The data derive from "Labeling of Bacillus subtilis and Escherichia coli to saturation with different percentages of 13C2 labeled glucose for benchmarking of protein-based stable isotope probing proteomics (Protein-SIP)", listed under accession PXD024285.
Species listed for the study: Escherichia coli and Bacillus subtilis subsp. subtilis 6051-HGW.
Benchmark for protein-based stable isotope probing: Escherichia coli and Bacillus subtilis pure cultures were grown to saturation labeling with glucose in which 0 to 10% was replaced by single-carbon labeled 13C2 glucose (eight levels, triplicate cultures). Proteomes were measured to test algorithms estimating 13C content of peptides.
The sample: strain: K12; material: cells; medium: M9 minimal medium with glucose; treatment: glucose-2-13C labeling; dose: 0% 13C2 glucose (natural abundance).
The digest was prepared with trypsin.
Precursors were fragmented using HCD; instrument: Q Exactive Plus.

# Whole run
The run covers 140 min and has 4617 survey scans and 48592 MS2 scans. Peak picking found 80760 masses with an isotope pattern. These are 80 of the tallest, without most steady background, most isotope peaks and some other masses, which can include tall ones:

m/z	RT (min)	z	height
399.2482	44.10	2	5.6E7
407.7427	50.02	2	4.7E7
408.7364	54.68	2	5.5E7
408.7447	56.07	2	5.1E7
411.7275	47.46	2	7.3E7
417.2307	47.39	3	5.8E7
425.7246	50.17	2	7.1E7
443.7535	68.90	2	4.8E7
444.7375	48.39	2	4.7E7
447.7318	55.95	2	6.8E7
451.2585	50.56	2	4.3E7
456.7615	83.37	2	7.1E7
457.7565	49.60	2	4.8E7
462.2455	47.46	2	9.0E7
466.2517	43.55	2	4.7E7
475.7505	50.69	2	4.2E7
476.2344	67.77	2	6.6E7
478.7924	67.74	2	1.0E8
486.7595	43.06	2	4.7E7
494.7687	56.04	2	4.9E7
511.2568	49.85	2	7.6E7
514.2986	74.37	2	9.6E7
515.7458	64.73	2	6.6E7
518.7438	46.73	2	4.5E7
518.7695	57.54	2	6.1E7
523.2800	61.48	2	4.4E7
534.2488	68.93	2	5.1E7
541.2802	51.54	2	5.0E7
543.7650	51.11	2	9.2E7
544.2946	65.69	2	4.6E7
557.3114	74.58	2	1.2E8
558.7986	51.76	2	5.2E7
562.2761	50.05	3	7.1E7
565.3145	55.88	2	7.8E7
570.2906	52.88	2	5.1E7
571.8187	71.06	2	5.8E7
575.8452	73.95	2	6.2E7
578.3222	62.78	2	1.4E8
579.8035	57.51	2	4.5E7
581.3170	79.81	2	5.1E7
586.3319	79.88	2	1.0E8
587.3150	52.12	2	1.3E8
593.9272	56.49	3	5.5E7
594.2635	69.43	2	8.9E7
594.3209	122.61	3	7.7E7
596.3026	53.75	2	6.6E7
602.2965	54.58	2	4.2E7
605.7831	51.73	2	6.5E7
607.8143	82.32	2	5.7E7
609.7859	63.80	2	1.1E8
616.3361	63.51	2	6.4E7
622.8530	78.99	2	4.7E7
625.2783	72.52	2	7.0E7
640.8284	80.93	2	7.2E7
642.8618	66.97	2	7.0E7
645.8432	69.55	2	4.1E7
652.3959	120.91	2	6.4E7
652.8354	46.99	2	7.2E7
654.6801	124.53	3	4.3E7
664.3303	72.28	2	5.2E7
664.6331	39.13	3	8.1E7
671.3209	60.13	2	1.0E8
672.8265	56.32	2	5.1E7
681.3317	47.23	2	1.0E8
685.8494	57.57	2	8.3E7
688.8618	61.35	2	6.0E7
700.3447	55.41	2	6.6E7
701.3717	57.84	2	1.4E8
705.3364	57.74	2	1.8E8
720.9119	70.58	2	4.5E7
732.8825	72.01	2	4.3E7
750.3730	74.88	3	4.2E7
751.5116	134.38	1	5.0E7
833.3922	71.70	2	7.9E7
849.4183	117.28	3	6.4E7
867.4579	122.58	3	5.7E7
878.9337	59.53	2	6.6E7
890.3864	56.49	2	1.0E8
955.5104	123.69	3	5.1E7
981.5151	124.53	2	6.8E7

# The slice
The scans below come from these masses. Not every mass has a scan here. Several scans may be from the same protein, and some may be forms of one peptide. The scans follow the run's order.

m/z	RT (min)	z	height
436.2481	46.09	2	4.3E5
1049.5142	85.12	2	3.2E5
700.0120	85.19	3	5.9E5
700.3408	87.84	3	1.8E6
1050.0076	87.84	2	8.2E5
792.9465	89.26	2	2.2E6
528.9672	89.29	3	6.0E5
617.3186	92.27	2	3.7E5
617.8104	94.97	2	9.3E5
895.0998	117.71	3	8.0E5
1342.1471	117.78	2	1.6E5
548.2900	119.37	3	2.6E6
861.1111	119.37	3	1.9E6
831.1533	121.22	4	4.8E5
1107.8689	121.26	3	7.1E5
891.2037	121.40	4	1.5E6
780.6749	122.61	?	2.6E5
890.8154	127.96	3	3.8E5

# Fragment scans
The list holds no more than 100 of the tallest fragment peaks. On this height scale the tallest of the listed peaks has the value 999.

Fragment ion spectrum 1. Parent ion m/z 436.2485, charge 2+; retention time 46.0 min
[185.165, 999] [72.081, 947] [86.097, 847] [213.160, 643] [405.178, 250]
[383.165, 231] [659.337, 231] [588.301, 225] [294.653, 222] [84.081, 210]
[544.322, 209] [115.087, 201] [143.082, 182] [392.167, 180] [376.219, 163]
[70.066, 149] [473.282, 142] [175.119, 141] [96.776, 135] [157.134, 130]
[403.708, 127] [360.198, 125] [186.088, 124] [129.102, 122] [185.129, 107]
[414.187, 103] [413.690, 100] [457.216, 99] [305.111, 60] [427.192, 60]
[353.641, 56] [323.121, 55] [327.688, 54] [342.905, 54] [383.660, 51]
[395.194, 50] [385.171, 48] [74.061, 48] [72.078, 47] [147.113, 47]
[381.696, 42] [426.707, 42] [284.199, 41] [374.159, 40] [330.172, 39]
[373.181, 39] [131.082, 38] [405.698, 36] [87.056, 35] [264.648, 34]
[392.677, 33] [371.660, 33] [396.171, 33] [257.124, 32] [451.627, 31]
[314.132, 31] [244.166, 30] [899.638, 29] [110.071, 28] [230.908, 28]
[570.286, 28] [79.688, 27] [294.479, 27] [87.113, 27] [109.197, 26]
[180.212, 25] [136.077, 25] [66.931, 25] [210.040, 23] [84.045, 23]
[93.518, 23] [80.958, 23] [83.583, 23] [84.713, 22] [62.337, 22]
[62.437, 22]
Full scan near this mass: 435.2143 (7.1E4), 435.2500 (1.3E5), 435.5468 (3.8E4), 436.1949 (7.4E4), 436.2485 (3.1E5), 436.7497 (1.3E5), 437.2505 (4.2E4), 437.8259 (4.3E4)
Identified fragments: y1 +K (147.11); y4 +TAG (376.22); y6 +PD (588.30); y6++ (294.65); y7 +A (659.34); y7++ (330.17); b2 +VL (213.16); b3 +A (284.20); y1-H2O (129.10); y6-H2O (570.29); a2 (185.17); LA-CO internal (157.13); LA internal (185.13); APDT internal (385.17); P immonium (70.07); V immonium (72.08); T immonium (74.06); K-NH3 immonium (84.08); L/I immonium (86.10)
Top candidate: VLAPDTAGK, probability 95%
From: Lipoprotein NlpE (nlpE, P40710)

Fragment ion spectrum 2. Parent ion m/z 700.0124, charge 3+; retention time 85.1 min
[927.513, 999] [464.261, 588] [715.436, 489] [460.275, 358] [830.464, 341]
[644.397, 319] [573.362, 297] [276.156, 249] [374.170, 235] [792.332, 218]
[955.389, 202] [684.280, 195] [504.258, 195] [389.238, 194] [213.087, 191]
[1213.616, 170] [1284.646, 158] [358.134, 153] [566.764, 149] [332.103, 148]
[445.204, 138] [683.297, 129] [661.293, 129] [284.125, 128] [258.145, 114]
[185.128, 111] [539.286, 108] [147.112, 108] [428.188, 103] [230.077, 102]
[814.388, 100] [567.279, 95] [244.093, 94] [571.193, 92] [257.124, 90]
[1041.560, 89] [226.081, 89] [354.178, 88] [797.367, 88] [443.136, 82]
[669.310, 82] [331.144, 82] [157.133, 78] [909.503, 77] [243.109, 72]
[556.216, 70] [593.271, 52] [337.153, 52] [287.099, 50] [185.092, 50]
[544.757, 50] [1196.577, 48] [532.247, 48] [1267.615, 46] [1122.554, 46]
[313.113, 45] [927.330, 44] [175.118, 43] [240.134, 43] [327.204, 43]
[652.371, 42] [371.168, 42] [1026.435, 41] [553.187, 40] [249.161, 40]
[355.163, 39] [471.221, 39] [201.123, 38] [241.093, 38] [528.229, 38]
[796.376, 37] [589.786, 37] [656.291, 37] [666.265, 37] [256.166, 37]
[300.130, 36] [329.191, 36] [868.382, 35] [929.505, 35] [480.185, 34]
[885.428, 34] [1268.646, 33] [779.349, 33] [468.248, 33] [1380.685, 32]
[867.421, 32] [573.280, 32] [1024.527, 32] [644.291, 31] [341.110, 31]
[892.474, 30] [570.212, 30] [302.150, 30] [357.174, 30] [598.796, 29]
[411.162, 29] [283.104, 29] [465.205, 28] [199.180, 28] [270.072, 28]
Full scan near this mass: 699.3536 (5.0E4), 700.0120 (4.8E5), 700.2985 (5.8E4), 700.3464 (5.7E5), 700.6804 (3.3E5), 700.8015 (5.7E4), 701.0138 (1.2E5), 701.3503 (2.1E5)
Identified fragments: y1 +K (147.11); y2 +E (276.16); y3 +L (389.24); y4 +A (460.28); y5 +L (573.36); y6 +A (644.40); y7 +A (715.44); y8 +D (830.46); y9 +P (927.51); y9++ (464.26); y10 +N (1041.56); y12 +GD (1213.62); y13 +A (1284.65); b3 +GAQ (257.12); b4 +N (371.17); b5 +G (428.19); b8 +C(+57.02)II (814.39); b9 +A (885.43); y2-H2O (258.15); y9-H2O (909.50); y10-NH3 (1024.53); y12-NH3 (1196.58); y12-NH3++ (598.80); y13-NH3 (1267.62); y14-NH3 (1380.69); b5-NH3 (411.16); b6-H2O (570.21); b6-NH3 (571.19); b7-H2O (683.30); b7-NH3 (684.28); b8-H2O (796.38); b8-NH3 (797.37); b9-H2O (867.42); IA-CO internal (157.13); PD-CO internal (185.09); IA internal (185.13); PD internal (213.09); DN internal (230.08); QN internal (243.11); AGD internal (244.09); AAL internal (256.17); PDA internal (284.13); GDN internal (287.10); QNG internal (300.13); AALA internal (327.20); GC(+57.02)I internal (331.14); NGC(+57.02) internal (332.10); PDAA internal (355.16); AGDN internal (358.13); PDAAL internal (468.25); PDAALA internal (539.29)
Top candidate: GAQNGC(+57.02)IIAGDNPDAALALEK, probability 99%
From: Carbamoyl phosphate synthase small chain (carA, P0A6F2)

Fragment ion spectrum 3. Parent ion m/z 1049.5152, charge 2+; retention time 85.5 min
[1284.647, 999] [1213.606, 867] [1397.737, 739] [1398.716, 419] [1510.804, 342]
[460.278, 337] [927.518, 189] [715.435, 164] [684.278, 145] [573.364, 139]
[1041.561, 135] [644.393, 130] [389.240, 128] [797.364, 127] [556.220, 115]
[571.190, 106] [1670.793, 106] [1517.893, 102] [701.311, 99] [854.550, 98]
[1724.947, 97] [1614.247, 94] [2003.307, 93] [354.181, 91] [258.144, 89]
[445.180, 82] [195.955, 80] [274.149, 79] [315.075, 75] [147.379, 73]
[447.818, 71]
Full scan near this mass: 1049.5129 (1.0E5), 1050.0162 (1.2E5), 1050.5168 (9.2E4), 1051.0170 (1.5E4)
Same neutral mass as scan 2, at another charge and at about the same time. Shared peaks include scan 2's y4, y5, y6, y7, y9, y10, y12 and y13.
Identified fragments: y3 +LEK (389.24); y4 +A (460.28); y5 +L (573.36); y6 +A (644.39); y7 +A (715.44); y9 +PD (927.52); y10 +N (1041.56); y12 +GD (1213.61); y13 +A (1284.65); y14 +I (1397.74); y15 +I (1510.80); b7 (701.31); y2-H2O (258.14); b6-NH3 (571.19); b7-NH3 (684.28); b8-NH3 (797.36)
Top candidate: GAQNGC(+57.02)IIAGDNPDAALALEK, probability 99%
From: Carbamoyl phosphate synthase small chain (carA, P0A6F2)

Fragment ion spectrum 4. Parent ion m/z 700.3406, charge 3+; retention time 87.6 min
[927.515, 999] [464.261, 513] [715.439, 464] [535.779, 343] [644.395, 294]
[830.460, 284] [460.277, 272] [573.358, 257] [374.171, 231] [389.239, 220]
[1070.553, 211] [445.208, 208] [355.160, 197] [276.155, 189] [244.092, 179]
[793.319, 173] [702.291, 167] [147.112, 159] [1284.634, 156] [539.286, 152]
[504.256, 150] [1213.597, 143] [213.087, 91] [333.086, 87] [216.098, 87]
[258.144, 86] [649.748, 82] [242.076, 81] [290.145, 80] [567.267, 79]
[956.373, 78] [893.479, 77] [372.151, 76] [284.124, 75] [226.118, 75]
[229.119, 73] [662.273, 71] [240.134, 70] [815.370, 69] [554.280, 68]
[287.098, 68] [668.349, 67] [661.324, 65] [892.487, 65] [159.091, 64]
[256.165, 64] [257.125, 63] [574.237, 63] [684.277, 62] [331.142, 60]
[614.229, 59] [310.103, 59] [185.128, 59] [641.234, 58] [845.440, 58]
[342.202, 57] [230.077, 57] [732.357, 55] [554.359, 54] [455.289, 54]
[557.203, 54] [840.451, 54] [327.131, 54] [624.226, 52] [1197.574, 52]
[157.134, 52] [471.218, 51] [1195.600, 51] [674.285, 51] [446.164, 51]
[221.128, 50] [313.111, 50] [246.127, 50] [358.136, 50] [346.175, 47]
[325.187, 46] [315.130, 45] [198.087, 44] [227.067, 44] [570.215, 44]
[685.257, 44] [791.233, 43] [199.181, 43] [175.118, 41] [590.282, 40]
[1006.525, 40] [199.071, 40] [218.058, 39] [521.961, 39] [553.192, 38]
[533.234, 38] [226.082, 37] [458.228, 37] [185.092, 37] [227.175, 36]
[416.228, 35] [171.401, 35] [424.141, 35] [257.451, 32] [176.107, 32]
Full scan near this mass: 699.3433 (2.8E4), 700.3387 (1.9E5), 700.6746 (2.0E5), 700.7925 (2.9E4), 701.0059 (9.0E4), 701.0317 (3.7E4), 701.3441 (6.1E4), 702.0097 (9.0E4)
Relative to scan 3, the neutral mass is about 0.98 Da heavier. Recurring here: that scan's y3, y4, y5, y6, y7, y9, y12 and y13. Moved by the same mass: that scan's b7 to 702.29.
Identified fragments: y1 +K (147.11); y2 +E (276.16); y3 +L (389.24); y4 +A (460.28); y5 +L (573.36); y6 +A (644.40); y7 +A (715.44); y8 +D (830.46); y9 +P (927.52); y9++ (464.26); y12 +GDN (1213.60); y13 +A (1284.63); b3 +GAQ (257.13); b4 +N(+0.98) (372.15); b7 +GC(+57.02)I (702.29); b8 +I (815.37); y2-H2O (258.14); y12-H2O (1195.60); b7-H2O (684.28); b7-NH3 (685.26); IA-CO internal (157.13); PD-CO internal (185.09); IA internal (185.13); II-CO internal (199.18); PD internal (213.09); QN(+0.98)-CO internal (216.10); GC(+57.02) internal (218.06); II internal (227.18); DN internal (230.08); QN(+0.98) internal (244.09); AAL internal (256.17); PDA internal (284.12); GDN internal (287.10); AQN(+0.98) internal (315.13); DNP internal (327.13); GC(+57.02)I internal (331.14); N(+0.98)GC(+57.02) internal (333.09); PDAA internal (355.16); AGDN internal (358.14)
Top candidate: GAQN(+0.98)GC(+57.02)IIAGDNPDAALALEK, probability 98%
From: Carbamoyl phosphate synthase small chain (carA, P0A6F2)

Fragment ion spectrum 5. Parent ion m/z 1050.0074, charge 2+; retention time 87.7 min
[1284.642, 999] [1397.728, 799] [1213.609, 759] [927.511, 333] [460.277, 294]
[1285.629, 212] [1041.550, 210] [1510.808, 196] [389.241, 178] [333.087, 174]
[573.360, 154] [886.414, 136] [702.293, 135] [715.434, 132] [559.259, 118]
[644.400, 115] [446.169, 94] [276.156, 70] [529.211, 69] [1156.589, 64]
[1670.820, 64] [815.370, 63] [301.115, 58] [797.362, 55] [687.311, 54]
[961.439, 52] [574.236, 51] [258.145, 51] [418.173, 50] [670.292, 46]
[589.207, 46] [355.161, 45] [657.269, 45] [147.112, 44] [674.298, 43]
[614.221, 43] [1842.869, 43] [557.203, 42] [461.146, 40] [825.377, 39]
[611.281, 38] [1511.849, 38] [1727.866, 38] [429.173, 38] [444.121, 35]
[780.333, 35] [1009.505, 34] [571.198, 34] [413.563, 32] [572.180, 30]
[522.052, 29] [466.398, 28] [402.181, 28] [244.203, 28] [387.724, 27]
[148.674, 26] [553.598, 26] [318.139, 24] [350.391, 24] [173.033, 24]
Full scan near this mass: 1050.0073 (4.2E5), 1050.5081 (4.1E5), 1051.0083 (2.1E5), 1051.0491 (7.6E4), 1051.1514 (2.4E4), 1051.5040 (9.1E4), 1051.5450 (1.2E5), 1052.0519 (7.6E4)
The same neutral mass as scan 4, at another charge and at about the same time. Recurring here: scan 4's y3, y4, y5, y6, y7, y9, y12 and y13.
Identified fragments: y1 +K (147.11); y2 +E (276.16); y3 +L (389.24); y4 +A (460.28); y5 +L (573.36); y6 +A (644.40); y7 +A (715.43); y9 +PD (927.51); y10 +N (1041.55); y11 +D (1156.59); y12 +G (1213.61); y13 +A (1284.64); y14 +I (1397.73); y15 +I (1510.81); y16 +C(+57.02) (1670.82); y17 +G (1727.87); y18 +N(+0.98) (1842.87); b5 (429.17); b6 +C(+57.02) (589.21); b7 +I (702.29); b8 +I (815.37); b9 +A (886.41); y2-H2O (258.15); b6-H2O (571.20); b6-NH3 (572.18); b8-H2O (797.36); QN(+0.98)G internal (301.12); N(+0.98)GC(+57.02) internal (333.09); PDAA internal (355.16); N(+0.98)GC(+57.02)I internal (446.17); QN(+0.98)GC(+57.02) internal (461.15)
Top candidate: GAQN(+0.98)GC(+57.02)IIAGDNPDAALALEK, probability 95%
From: Carbamoyl phosphate synthase small chain (carA, P0A6F2)

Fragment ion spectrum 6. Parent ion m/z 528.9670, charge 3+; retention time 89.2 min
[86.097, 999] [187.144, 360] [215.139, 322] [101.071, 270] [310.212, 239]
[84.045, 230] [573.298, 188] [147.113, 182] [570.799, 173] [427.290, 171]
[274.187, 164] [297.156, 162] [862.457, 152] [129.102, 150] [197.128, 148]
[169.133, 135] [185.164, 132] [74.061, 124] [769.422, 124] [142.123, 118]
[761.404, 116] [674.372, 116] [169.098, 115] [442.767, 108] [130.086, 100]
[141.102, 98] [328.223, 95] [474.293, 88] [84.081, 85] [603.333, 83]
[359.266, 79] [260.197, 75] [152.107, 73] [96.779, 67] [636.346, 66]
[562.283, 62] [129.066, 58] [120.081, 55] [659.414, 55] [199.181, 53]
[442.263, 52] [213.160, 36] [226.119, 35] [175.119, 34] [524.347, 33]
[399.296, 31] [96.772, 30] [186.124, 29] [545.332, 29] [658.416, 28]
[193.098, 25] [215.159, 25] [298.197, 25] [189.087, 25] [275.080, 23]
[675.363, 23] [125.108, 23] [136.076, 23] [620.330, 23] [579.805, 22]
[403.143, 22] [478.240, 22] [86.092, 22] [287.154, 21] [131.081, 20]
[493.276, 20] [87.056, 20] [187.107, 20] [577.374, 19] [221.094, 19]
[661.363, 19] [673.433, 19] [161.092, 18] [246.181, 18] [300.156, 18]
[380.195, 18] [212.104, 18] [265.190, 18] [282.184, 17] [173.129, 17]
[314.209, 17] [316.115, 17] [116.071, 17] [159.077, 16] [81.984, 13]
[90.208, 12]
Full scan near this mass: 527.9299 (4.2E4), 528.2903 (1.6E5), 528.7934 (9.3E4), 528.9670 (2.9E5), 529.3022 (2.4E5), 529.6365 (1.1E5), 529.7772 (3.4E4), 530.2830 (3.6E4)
Identified fragments: y1 +K (147.11); y1++ (74.06); y2 +L (260.20); y3 +V (359.27); y4 +D (474.29); y5 +E (603.33); y6 +A (674.37); y7 +S (761.40); y8 +T (862.46); y11++ +PAQ (579.81); b2 +LT (215.14); b3 +I (328.22); b4 +V (427.29); b5 +P (524.35); y1-H2O (129.10); y1-NH3 (130.09); y11-H2O++ (570.80); y12-H2O++ (620.33); b2-H2O (197.13); b3-H2O (310.21); b6-H2O (577.37); a2 (187.14); a4 (399.30); SA-CO internal (131.08); PA-CO internal (141.10); SA internal (159.08); TS-CO internal (161.09); PA internal (169.10); IV-CO internal (185.16); TS internal (189.09); IV internal (213.16); PAQ internal (297.16); TIV internal (314.21); AED internal (316.12); E-H2O immonium (84.05); K-NH3 immonium (84.08); L/I immonium (86.10); Q immonium (101.07)
Top candidate: LTIVPAQTSAEDVLK, probability 99%
From: Carbamoyl phosphate synthase small chain (carA, P0A6F2)

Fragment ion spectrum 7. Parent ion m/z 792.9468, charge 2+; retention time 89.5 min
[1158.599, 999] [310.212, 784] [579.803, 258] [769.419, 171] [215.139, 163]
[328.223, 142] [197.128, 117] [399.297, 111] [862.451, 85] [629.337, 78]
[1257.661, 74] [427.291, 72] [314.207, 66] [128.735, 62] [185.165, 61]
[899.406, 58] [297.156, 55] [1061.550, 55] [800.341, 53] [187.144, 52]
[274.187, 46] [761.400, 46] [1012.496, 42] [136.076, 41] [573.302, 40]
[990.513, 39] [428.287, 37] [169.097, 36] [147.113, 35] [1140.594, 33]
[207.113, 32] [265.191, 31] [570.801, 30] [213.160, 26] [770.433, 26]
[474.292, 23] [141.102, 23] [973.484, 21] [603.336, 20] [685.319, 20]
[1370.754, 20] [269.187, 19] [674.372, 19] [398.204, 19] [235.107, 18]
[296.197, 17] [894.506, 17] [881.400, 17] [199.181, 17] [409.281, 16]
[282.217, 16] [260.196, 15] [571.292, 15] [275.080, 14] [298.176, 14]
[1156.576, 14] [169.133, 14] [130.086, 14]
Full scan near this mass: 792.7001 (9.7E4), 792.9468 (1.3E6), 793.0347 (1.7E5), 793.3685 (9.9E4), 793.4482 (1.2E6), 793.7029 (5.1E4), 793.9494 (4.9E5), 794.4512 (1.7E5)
Same neutral mass as scan 6, in a different charge state and at about the same time. Shared peaks include that scan's y1, y2, y4, y5, y6, y7, y8 and y11++.
Identified fragments: y1 +K (147.11); y2 +L (260.20); y4 +DV (474.29); y5 +E (603.34); y6 +A (674.37); y7 +S (761.40); y8 +T (862.45); y9 +Q (990.51); y10 +A (1061.55); y11 +P (1158.60); y11++ (579.80); y12 +V (1257.66); y12++ (629.34); y13 +I (1370.75); b2 +LT (215.14); b3 +I (328.22); b4 +V (427.29); y1-NH3 (130.09); y9-NH3 (973.48); y11-H2O (1140.59); y11-H2O++ (570.80); y11-NH3++ (571.29); b2-H2O (197.13); b3-H2O (310.21); b4-H2O (409.28); a2 (187.14); a4 (399.30); PA-CO internal (141.10); PA internal (169.10); IV-CO internal (185.17); IV internal (213.16); TIV-H2O internal (296.20); PAQ internal (297.16); TIV internal (314.21); PAQT internal (398.20)
Top candidate: LTIVPAQTSAEDVLK, probability 99%
From: Carbamoyl phosphate synthase small chain (carA, P0A6F2)

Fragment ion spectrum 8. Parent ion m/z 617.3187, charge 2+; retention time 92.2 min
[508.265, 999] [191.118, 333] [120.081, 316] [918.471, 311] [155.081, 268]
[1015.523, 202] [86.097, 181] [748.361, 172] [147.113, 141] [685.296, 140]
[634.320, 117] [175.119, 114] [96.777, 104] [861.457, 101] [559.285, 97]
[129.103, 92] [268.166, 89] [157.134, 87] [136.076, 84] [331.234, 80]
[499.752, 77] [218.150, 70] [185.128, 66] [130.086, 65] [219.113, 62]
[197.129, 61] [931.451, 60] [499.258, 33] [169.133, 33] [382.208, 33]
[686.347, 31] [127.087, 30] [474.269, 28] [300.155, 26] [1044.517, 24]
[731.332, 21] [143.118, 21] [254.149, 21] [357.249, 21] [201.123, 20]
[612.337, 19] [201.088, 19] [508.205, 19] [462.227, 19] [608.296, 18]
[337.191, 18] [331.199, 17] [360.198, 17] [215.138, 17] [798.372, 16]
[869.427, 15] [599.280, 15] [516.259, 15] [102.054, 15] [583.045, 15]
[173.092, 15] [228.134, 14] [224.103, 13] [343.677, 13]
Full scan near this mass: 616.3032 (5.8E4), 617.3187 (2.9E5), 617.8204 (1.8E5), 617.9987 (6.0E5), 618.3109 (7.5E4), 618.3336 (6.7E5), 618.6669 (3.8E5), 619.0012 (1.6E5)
Identified fragments: y1 +K (147.11); y2 +A (218.15); y3 +L (331.23); y6 +GMD (634.32); y7 +N (748.36); y8 +L (861.46); y9 +G (918.47); y10 +P (1015.52); y10++ (508.27); b2 +AF (219.11); y1-H2O (129.10); y1-NH3 (130.09); y2-NH3 (201.12); y5-H2O (559.29); y7-NH3 (731.33); y10-H2O++ (499.26); y10-NH3++ (499.75); a2 (191.12); PG-CO internal (127.09); PG internal (155.08); LA-CO internal (157.13); LA internal (185.13); LN internal (228.13); PGL internal (268.17); DLA internal (300.16); PGLN internal (382.21); L/I immonium (86.10); F immonium (120.08)
Top candidate: AFPGLNGMDLAK, probability 99%
From: Carbamoyl phosphate synthase small chain (carA, P0A6F2)

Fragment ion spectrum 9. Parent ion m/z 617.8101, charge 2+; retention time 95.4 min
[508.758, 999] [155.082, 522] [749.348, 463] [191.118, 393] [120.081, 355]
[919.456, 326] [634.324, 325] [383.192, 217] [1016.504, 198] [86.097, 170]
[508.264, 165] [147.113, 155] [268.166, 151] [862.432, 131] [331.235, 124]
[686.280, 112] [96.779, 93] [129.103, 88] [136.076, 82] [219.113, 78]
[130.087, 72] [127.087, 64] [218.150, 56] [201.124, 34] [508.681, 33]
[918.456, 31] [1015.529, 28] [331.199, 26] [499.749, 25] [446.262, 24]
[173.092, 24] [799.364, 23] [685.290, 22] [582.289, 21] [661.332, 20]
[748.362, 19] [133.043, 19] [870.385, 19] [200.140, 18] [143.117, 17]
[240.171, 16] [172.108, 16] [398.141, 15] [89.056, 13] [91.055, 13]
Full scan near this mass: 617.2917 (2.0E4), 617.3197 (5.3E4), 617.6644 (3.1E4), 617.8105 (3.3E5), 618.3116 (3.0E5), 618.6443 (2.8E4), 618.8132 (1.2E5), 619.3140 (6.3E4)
Against scan 8, the neutral mass is about 0.98 Da heavier. Recurring here: that scan's b2, y1, y2, y3 and y6. Moved by the same mass, divided by the ion's charge: scan 8's y7 to 749.35, y8 to 862.43, y9 to 919.46, y10 to 1016.50, y10++ to 508.76.
Identified fragments: y1 +K (147.11); y2 +A (218.15); y3 +L (331.24); y4 +D (446.26); y6 +GM (634.32); y7 +N(+0.98) (749.35); y8 +L (862.43); y9 +G (919.46); y10 +P (1016.50); y10++ (508.76); y11++ +F (582.29); b2 +AF (219.11); y1-H2O (129.10); y1-NH3 (130.09); y2-H2O (200.14); y2-NH3 (201.12); y10-H2O++ (499.75); a2 (191.12); PG-CO internal (127.09); PG internal (155.08); PGL internal (268.17); PGLN(+0.98) internal (383.19); L/I immonium (86.10); F immonium (120.08)
Top candidate: AFPGLN(+0.98)GMDLAK, probability 99%
From: Carbamoyl phosphate synthase small chain (carA, P0A6F2)

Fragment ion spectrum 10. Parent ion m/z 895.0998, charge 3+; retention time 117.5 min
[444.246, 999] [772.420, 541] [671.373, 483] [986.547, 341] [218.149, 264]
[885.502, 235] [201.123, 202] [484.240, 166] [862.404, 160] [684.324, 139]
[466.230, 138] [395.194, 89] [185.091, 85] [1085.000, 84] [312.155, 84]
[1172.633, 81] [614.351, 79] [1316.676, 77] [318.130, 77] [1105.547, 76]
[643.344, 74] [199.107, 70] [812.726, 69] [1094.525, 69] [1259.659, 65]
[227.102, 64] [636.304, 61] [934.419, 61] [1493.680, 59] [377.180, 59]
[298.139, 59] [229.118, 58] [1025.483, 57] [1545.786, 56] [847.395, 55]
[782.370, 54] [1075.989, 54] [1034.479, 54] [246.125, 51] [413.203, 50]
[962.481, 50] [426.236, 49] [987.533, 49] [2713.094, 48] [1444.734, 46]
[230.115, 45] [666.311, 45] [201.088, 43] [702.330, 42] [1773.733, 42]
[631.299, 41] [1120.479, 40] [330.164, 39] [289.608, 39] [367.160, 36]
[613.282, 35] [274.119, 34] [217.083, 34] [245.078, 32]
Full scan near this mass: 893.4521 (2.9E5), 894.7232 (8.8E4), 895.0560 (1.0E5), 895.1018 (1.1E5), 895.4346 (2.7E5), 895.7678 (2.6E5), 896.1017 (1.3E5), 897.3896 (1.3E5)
Identified fragments: y2 +AK (218.15); y4 +PE (444.25); y6 +GL (614.35); y7 +G (671.37); y8 +T (772.42); y9 +L (885.50); y10 +T (986.55); y11 +W (1172.63); y12 +S (1259.66); y13 +G (1316.68); y14 +Q (1444.73); y15 +T (1545.79); b2 +EV (229.12); b3 +T (330.16); b6 +TAE (631.30); b7 +A (702.33); y4-H2O (426.24); b3-H2O (312.16); b4-H2O (413.20); b5-H2O (484.24); b6-H2O (613.28); b7-H2O (684.32); b8-H2O (847.40); b9-H2O (934.42); b10-H2O (1120.48); a2 (201.12); PE-CO internal (199.11); AE internal (201.09); PE internal (227.10); TQ internal (230.12); SW-CO internal (246.13); SW internal (274.12); PEA internal (298.14)
Top candidate: EVTTAEAYSWTQGSWTLTGGLPEAK, probability 99%
From: Carbamoyl phosphate synthase small chain (carA, P0A6F2)

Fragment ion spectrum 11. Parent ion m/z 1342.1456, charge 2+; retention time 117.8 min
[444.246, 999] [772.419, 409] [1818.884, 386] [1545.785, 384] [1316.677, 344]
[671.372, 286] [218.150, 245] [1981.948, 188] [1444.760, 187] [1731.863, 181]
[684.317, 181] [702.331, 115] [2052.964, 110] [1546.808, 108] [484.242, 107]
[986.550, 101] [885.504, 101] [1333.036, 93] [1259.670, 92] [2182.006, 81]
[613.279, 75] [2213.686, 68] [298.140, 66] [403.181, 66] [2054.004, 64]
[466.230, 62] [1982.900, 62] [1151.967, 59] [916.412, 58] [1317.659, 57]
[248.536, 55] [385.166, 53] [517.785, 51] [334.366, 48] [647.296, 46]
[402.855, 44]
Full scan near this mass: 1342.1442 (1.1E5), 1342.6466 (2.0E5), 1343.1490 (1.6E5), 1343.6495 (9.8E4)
Same neutral mass as scan 10, in a different charge state and at about the same time. Recurring here: scan 10's y7, y8, y9, y10, y12, y13, y14 and y15.
Identified fragments: y2 +AK (218.15); y4 +PE (444.25); y7 +GGL (671.37); y8 +T (772.42); y9 +L (885.50); y10 +T (986.55); y12 +SW (1259.67); y13 +G (1316.68); y14 +Q (1444.76); y15 +T (1545.79); y16 +W (1731.86); y17 +S (1818.88); y18 +Y (1981.95); y19 +A (2052.96); y20 +E (2182.01); b7 (702.33); b5-H2O (484.24); b6-H2O (613.28); b7-H2O (684.32); PEA internal (298.14); TTAE internal (403.18)
Top candidate: EVTTAEAYSWTQGSWTLTGGLPEAK, probability 99%
From: Carbamoyl phosphate synthase small chain (carA, P0A6F2)

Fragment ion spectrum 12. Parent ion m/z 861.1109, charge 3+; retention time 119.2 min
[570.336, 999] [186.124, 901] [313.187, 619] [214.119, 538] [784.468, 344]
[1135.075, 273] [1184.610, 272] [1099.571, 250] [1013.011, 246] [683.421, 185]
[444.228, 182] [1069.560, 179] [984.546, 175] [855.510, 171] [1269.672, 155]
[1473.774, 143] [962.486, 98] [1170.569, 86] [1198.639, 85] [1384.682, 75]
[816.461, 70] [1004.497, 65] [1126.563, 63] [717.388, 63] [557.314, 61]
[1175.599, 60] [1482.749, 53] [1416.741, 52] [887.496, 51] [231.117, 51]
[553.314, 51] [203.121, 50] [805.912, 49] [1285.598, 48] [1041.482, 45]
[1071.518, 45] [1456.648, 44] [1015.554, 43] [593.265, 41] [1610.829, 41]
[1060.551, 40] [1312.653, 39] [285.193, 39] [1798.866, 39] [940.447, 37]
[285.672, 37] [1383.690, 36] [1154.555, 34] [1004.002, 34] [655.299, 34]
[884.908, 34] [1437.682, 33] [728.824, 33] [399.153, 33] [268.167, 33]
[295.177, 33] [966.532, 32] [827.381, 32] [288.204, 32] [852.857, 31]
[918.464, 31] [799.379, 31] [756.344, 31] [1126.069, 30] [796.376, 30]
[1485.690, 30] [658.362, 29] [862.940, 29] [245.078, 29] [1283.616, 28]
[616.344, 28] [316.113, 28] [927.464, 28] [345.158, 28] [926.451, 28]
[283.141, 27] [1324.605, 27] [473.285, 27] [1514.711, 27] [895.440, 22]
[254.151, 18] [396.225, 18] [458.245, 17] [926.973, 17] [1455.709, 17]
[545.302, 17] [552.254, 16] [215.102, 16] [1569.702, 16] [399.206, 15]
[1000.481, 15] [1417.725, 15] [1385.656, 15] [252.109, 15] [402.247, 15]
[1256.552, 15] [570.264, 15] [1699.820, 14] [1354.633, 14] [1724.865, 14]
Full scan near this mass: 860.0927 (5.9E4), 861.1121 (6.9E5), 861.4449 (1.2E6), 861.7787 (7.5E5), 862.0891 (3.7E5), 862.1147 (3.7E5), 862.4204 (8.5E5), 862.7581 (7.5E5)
Identified fragments: y2 +LR (288.20); y3 +N (402.25); y4 +A (473.29); y5 +P (570.34); y5++ (285.67); y6 +L (683.42); y7 +T (784.47); y8 +A (855.51); y9 +E (984.55); y10 +D (1099.57); y11 +V (1198.64); y12 +A (1269.67); y13 +F (1416.74); y14 +G (1473.77); y15 +H (1610.83); y15++ (805.91); y16 +N (1724.87); y16++ (862.94); y17++ +Q (926.97); y18++ +A (962.49); y19++ +T (1013.01); y20++ +I (1069.56); y21++ +M (1135.08); y22++ +V (1184.61); b2 +NV (214.12); b3 +V (313.19); b4 +M (444.23); b5 +I (557.31); b6 +T (658.36); b12 (1312.65); b13 +A (1383.69); b14 +V (1482.75); y5-NH3 (553.31); y9-H2O (966.53); y17-NH3++ (918.46); y19-H2O++ (1004.00); y19-NH3++ (1004.50); y20-H2O++ (1060.55); y21-H2O++ (1126.07); y21-NH3++ (1126.56); y22-H2O++ (1175.60); b3-H2O (295.18); a2 (186.12); a3 (285.19); VM-CO internal (203.12); VD internal (215.10); VM internal (231.12); DE internal (245.08); NH internal (252.11); PAN internal (283.14); DEA internal (316.11); LPAN internal (396.23)
Top candidate: NVVMITAQNHGFAVDEATLPANLR, probability 99%
From: Carbamoyl phosphate synthase small chain (carA, P0A6F2)
Probable second peptide in the scan: ERQEQQEQEAAELQAVTAIAEGR, 3+, precursor 862.09. Ions: y5 (545.30); y6 (616.34); y7 (717.39); y8 (816.46); y9 (887.50); y10 (1015.55); b10 (1256.55)

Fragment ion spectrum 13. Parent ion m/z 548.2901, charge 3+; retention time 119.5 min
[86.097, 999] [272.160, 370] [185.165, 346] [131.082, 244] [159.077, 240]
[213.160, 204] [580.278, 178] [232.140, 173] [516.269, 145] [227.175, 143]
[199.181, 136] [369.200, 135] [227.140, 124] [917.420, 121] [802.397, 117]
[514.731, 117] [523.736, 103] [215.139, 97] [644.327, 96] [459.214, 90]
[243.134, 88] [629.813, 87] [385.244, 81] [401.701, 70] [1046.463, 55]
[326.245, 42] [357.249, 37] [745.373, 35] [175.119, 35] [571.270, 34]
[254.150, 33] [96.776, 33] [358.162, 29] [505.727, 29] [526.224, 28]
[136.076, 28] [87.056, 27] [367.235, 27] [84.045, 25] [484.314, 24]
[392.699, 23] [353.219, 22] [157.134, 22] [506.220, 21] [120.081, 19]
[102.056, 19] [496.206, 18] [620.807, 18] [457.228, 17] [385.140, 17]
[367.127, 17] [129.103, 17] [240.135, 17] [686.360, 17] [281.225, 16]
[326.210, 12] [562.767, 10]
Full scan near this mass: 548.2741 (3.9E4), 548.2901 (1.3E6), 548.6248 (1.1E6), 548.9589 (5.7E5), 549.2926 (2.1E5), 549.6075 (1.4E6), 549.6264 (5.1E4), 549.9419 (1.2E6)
Identified fragments: y1 +R (175.12); y2 +G (232.14); y3 +H (369.20); y4 +F (516.27); y5 +Q (644.33); y6 +T (745.37); y7 +G (802.40); y7++ (401.70); y8 +D (917.42); y8++ (459.21); y9 +E (1046.46); y9++ (523.74); y10++ +L (580.28); y11++ +V (629.81); y12++ +L (686.36); b2 +SA (159.08); b3 +L (272.16); b4 +L (385.24); b5 +V (484.31); y7-H2O++ (392.70); y9-H2O++ (514.73); y10-H2O++ (571.27); y11-H2O++ (620.81); b3-H2O (254.15); b4-H2O (367.24); a2 (131.08); a4 (357.25); LV-CO internal (185.17); LL-CO internal (199.18); LV internal (213.16); LE-CO internal (215.14); LL internal (227.18); LE internal (243.13); LLV internal (326.25); LED internal (358.16); VLED internal (457.23); E-H2O immonium (84.05); L/I immonium (86.10); E immonium (102.06); F immonium (120.08)
Top candidate: SALLVLEDGTQFHGR, probability 99%
From: Carbamoyl phosphate synthase small chain (carA, P0A6F2)

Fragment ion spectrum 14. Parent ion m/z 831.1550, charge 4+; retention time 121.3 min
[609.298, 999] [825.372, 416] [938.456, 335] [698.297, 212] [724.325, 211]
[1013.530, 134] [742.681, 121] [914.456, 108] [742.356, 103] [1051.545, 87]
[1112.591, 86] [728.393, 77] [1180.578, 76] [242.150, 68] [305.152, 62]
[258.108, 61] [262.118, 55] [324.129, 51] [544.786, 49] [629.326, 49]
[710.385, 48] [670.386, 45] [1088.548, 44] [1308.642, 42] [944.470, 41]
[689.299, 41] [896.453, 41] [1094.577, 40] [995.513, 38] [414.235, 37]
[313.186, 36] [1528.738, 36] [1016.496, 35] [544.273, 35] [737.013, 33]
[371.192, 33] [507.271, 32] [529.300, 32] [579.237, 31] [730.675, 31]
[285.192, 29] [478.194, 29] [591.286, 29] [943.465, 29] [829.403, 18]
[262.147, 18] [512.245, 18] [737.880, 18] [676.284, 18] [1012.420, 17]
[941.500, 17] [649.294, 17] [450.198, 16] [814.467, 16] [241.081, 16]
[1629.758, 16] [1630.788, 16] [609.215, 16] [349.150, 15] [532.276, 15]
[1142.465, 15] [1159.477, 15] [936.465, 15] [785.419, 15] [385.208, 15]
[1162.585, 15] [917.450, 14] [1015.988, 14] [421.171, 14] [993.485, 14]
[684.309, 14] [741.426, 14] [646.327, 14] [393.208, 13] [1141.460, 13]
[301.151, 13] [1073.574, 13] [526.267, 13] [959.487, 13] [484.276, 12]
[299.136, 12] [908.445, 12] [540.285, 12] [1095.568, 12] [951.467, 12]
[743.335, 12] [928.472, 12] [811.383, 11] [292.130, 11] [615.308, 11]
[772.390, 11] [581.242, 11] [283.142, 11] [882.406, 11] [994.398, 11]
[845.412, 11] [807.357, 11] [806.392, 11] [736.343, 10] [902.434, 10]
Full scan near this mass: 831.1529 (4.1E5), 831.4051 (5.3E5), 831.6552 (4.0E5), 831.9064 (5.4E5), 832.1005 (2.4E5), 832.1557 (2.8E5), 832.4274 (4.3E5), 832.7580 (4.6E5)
Identified fragments: y2 +SR (262.15); y4 +SY (512.25); y5 +P (609.30); y5++ (305.15); y6 +D (724.33); y7 +T (825.37); y8 +L (938.46); y9 +I (1051.55); y9++ (526.27); y10 +E (1180.58); y11 +Q (1308.64); y13 +GY (1528.74); y14 +T (1629.76); b3 +AIG (242.15); b4 +A (313.19); b5 +T (414.24); b8 +GSA (629.33); b9 +V (728.39); b10 +G (785.42); b11 +E (914.46); b12 +V (1013.53); b13 +V (1112.59); y5-H2O (591.29); y7-H2O (807.36); y14-H2O++ (806.39); b9-H2O (710.39); b11-H2O (896.45); b12-H2O (995.51); b13-H2O (1094.58); a4 (285.19); QE internal (258.11); FN internal (262.12); YQ internal (292.13); GYQ internal (349.15); QEI internal (371.19); VGEV internal (385.21); YQE internal (421.17); FNTS internal (450.20); GYQE internal (478.19); QEIL internal (484.28)
Top candidate: AIGATGSAVGEVVFNTSMTGYQEILTDPSYSR, probability 99%
From: Carbamoyl phosphate synthase small chain (carA, P0A6F2)

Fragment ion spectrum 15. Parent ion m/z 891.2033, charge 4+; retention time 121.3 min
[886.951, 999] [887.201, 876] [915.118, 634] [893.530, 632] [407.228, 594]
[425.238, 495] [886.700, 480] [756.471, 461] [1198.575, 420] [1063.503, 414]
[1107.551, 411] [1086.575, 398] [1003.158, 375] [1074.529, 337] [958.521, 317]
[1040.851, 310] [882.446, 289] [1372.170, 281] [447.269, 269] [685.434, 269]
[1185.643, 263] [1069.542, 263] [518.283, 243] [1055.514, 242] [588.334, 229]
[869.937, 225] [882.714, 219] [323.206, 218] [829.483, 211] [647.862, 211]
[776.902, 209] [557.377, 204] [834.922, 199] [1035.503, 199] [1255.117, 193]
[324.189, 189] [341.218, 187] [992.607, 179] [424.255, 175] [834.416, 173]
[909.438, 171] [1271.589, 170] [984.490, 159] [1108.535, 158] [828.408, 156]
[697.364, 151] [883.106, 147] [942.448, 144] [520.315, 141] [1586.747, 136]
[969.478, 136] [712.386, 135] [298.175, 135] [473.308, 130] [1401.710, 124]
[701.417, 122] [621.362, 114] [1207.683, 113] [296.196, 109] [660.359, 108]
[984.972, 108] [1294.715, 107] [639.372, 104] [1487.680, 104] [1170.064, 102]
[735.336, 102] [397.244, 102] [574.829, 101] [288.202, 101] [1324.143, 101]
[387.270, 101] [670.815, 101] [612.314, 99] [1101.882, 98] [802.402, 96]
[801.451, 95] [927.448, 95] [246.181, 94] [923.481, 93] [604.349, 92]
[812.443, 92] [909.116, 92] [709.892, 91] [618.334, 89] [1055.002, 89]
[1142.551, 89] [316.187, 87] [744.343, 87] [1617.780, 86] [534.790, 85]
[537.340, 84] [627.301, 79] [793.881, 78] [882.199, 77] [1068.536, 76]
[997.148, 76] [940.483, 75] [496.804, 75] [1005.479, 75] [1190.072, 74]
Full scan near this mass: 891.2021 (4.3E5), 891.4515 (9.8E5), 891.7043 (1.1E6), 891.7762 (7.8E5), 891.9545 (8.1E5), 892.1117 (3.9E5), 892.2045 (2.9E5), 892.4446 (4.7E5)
Identified fragments: y2 +IR (288.20); y3 +V (387.27); y5 +GL (557.38); y6 +Q (685.43); y7 +A (756.47); y8 +H (893.53); y8++ (447.27); y9 +V (992.61); y9++ (496.80); y11 +SQ (1207.68); y11++ (604.35); y12 +S (1294.72); y12++ (647.86); y13++ +E (712.39); y14++ +E (776.90); y15++ +D (834.42); y16++ +A (869.94); y17++ +D (927.45); y20++ +GTN (1063.50); y22++ +NV (1170.06); y23++ +G (1198.58); y24++ +I (1255.12); y26++ +PH (1372.17); y26+++ (915.12); y27+++ +Y (969.48); y28+++ +T (1003.16); y29+++ +L (1040.85); y30+++ +T (1074.53); y31+++ +V (1107.55); b3 +QIV (341.22); y20-NH3++ (1055.00); y23-NH3++ (1190.07); b3-H2O (323.21); b3-NH3 (324.19); b4-H2O (424.26); b4-NH3 (425.24); b5-H2O (537.34); b6-NH3 (639.37); b7-H2O (801.45); b10-H2O++ (574.83); b12-H2O++ (660.36); b13-H2O++ (709.89); precursor-H2O++++ (886.70); precursor-NH3++++ (886.95); TLT-H2O internal (298.18); TLT internal (316.19); PHIGNV internal (618.33); y15++ 13C (834.92); precursor-NH3++++ 13C (887.20)
Top candidate: QIVTLTYPHIGNVGTNDADEESSQVHAQGLVIR, probability 99%
From: Carbamoyl phosphate synthase small chain (carA, P0A6F2)
Probable second peptide in the scan: TNREPVMNLSESEVQEQLDNLVK, 3+, precursor 891.44. Ions: y2 (246.18); y4 (473.31); y5 (588.33); b6 (697.36); y6 (701.42); b7 (828.41); b8 (942.45); y8 (958.52); y9 (1086.58); y10 (1185.64); b13 (1487.68); b14 (1586.75)

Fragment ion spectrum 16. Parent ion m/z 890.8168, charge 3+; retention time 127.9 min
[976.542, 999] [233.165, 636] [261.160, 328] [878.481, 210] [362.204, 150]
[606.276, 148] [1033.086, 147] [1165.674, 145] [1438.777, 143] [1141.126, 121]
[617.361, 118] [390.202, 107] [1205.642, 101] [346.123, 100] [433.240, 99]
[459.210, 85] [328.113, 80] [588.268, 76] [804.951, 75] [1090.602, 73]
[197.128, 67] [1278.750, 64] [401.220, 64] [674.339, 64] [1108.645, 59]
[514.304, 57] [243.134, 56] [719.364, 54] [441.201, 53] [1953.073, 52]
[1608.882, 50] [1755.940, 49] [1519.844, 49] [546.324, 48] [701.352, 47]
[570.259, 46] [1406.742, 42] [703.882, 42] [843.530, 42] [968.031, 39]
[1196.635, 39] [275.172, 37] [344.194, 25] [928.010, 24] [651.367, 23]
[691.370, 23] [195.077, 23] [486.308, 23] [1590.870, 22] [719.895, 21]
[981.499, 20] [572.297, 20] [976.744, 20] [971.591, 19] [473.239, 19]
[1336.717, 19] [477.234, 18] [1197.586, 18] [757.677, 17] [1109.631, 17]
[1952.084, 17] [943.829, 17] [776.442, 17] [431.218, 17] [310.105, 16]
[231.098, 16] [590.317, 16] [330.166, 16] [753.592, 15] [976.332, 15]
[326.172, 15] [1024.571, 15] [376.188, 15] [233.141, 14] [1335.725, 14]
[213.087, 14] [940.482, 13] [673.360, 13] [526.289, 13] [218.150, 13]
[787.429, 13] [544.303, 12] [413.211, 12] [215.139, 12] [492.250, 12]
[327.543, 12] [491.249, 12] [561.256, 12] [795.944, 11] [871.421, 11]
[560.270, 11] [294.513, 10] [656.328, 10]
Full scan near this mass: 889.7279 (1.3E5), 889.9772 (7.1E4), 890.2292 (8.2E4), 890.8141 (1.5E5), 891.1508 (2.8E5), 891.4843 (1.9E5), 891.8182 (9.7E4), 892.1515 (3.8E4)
Identified fragments: y2 +AK (218.15); y3 +G (275.17); y4 +S (362.20); y5 +A (433.24); y6 +L (546.32); y7 +A (617.36); y9 +LL (843.53); y10 +Q (971.59); y11 +H (1108.65); y12 +G (1165.67); y13 +L (1278.75); y14 +C(+57.02) (1438.78); y14++ (719.90); y15++ +I (776.44); y16 +G (1608.88); y16++ (804.95); y17 +F (1755.94); y17++ (878.48); y18++ +V (928.01); y19 +P (1952.08); y19++ (976.54); y20++ +I (1033.09); y21++ +D (1090.60); y22++ +T (1141.13); y23++ +E (1205.64); b2 +FL (261.16); b3 +E (390.20); b4 +T (491.25); b5 +D (606.28); b6 +I (719.36); y4-H2O (344.19); y16-H2O (1590.87); y16-H2O++ (795.94); y19-NH3++ (968.03); y20-NH3++ (1024.57); y23-H2O++ (1196.64); b4-H2O (473.24); b5-H2O (588.27); b6-H2O (701.35); a2 (233.17); a6 (691.37); precursor++ (1335.73); PV internal (197.13); ET-H2O internal (213.09); LE-CO internal (215.14); ET internal (231.10); LE internal (243.13); DIP internal (326.17); ETD-H2O internal (328.11); TDI internal (330.17); ETD internal (346.12); PVFG internal (401.22); LETD internal (459.21); PVFGI internal (514.30)
Top candidate: FLETDIPVFGIC(+57.02)LGHQLLALASGAK, probability 99%
From: Carbamoyl phosphate synthase small chain (carA, P0A6F2)

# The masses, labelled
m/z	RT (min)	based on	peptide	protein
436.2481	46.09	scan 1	VLAPDTAGK	nlpE
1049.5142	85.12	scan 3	GAQNGC(+57.02)IIAGDNPDAALALEK	carA
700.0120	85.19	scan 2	GAQNGC(+57.02)IIAGDNPDAALALEK	carA
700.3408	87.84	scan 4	GAQN(+0.98)GC(+57.02)IIAGDNPDAALALEK	carA
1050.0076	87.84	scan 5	GAQN(+0.98)GC(+57.02)IIAGDNPDAALALEK	carA
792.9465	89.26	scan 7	LTIVPAQTSAEDVLK	carA
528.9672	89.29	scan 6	LTIVPAQTSAEDVLK	carA
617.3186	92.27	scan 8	AFPGLNGMDLAK	carA
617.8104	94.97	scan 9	AFPGLN(+0.98)GMDLAK	carA
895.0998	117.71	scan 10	EVTTAEAYSWTQGSWTLTGGLPEAK	carA
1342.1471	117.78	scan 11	EVTTAEAYSWTQGSWTLTGGLPEAK	carA
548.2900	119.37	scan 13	SALLVLEDGTQFHGR	carA
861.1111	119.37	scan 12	NVVMITAQNHGFAVDEATLPANLR	carA
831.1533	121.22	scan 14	AIGATGSAVGEVVFNTSMTGYQEILTDPSYSR	carA
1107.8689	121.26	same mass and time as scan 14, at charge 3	AIGATGSAVGEVVFNTSMTGYQEILTDPSYSR	carA
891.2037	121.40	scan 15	QIVTLTYPHIGNVGTNDADEESSQVHAQGLVIR	carA
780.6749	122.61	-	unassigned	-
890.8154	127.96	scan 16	FLETDIPVFGIC(+57.02)LGHQLLALASGAK	carA

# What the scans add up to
- Scans 2, 3, 4, 5, 6, 7, 8, 9, 10, 11, 12, 13, 14, 15 and 16: 9 peptides of Carbamoyl phosphate synthase small chain (carA, P0A6F2). These scans cover residues 4-83, 126-146, 149-185, 216-230, 258-282 and 303-326 of its 382 residues.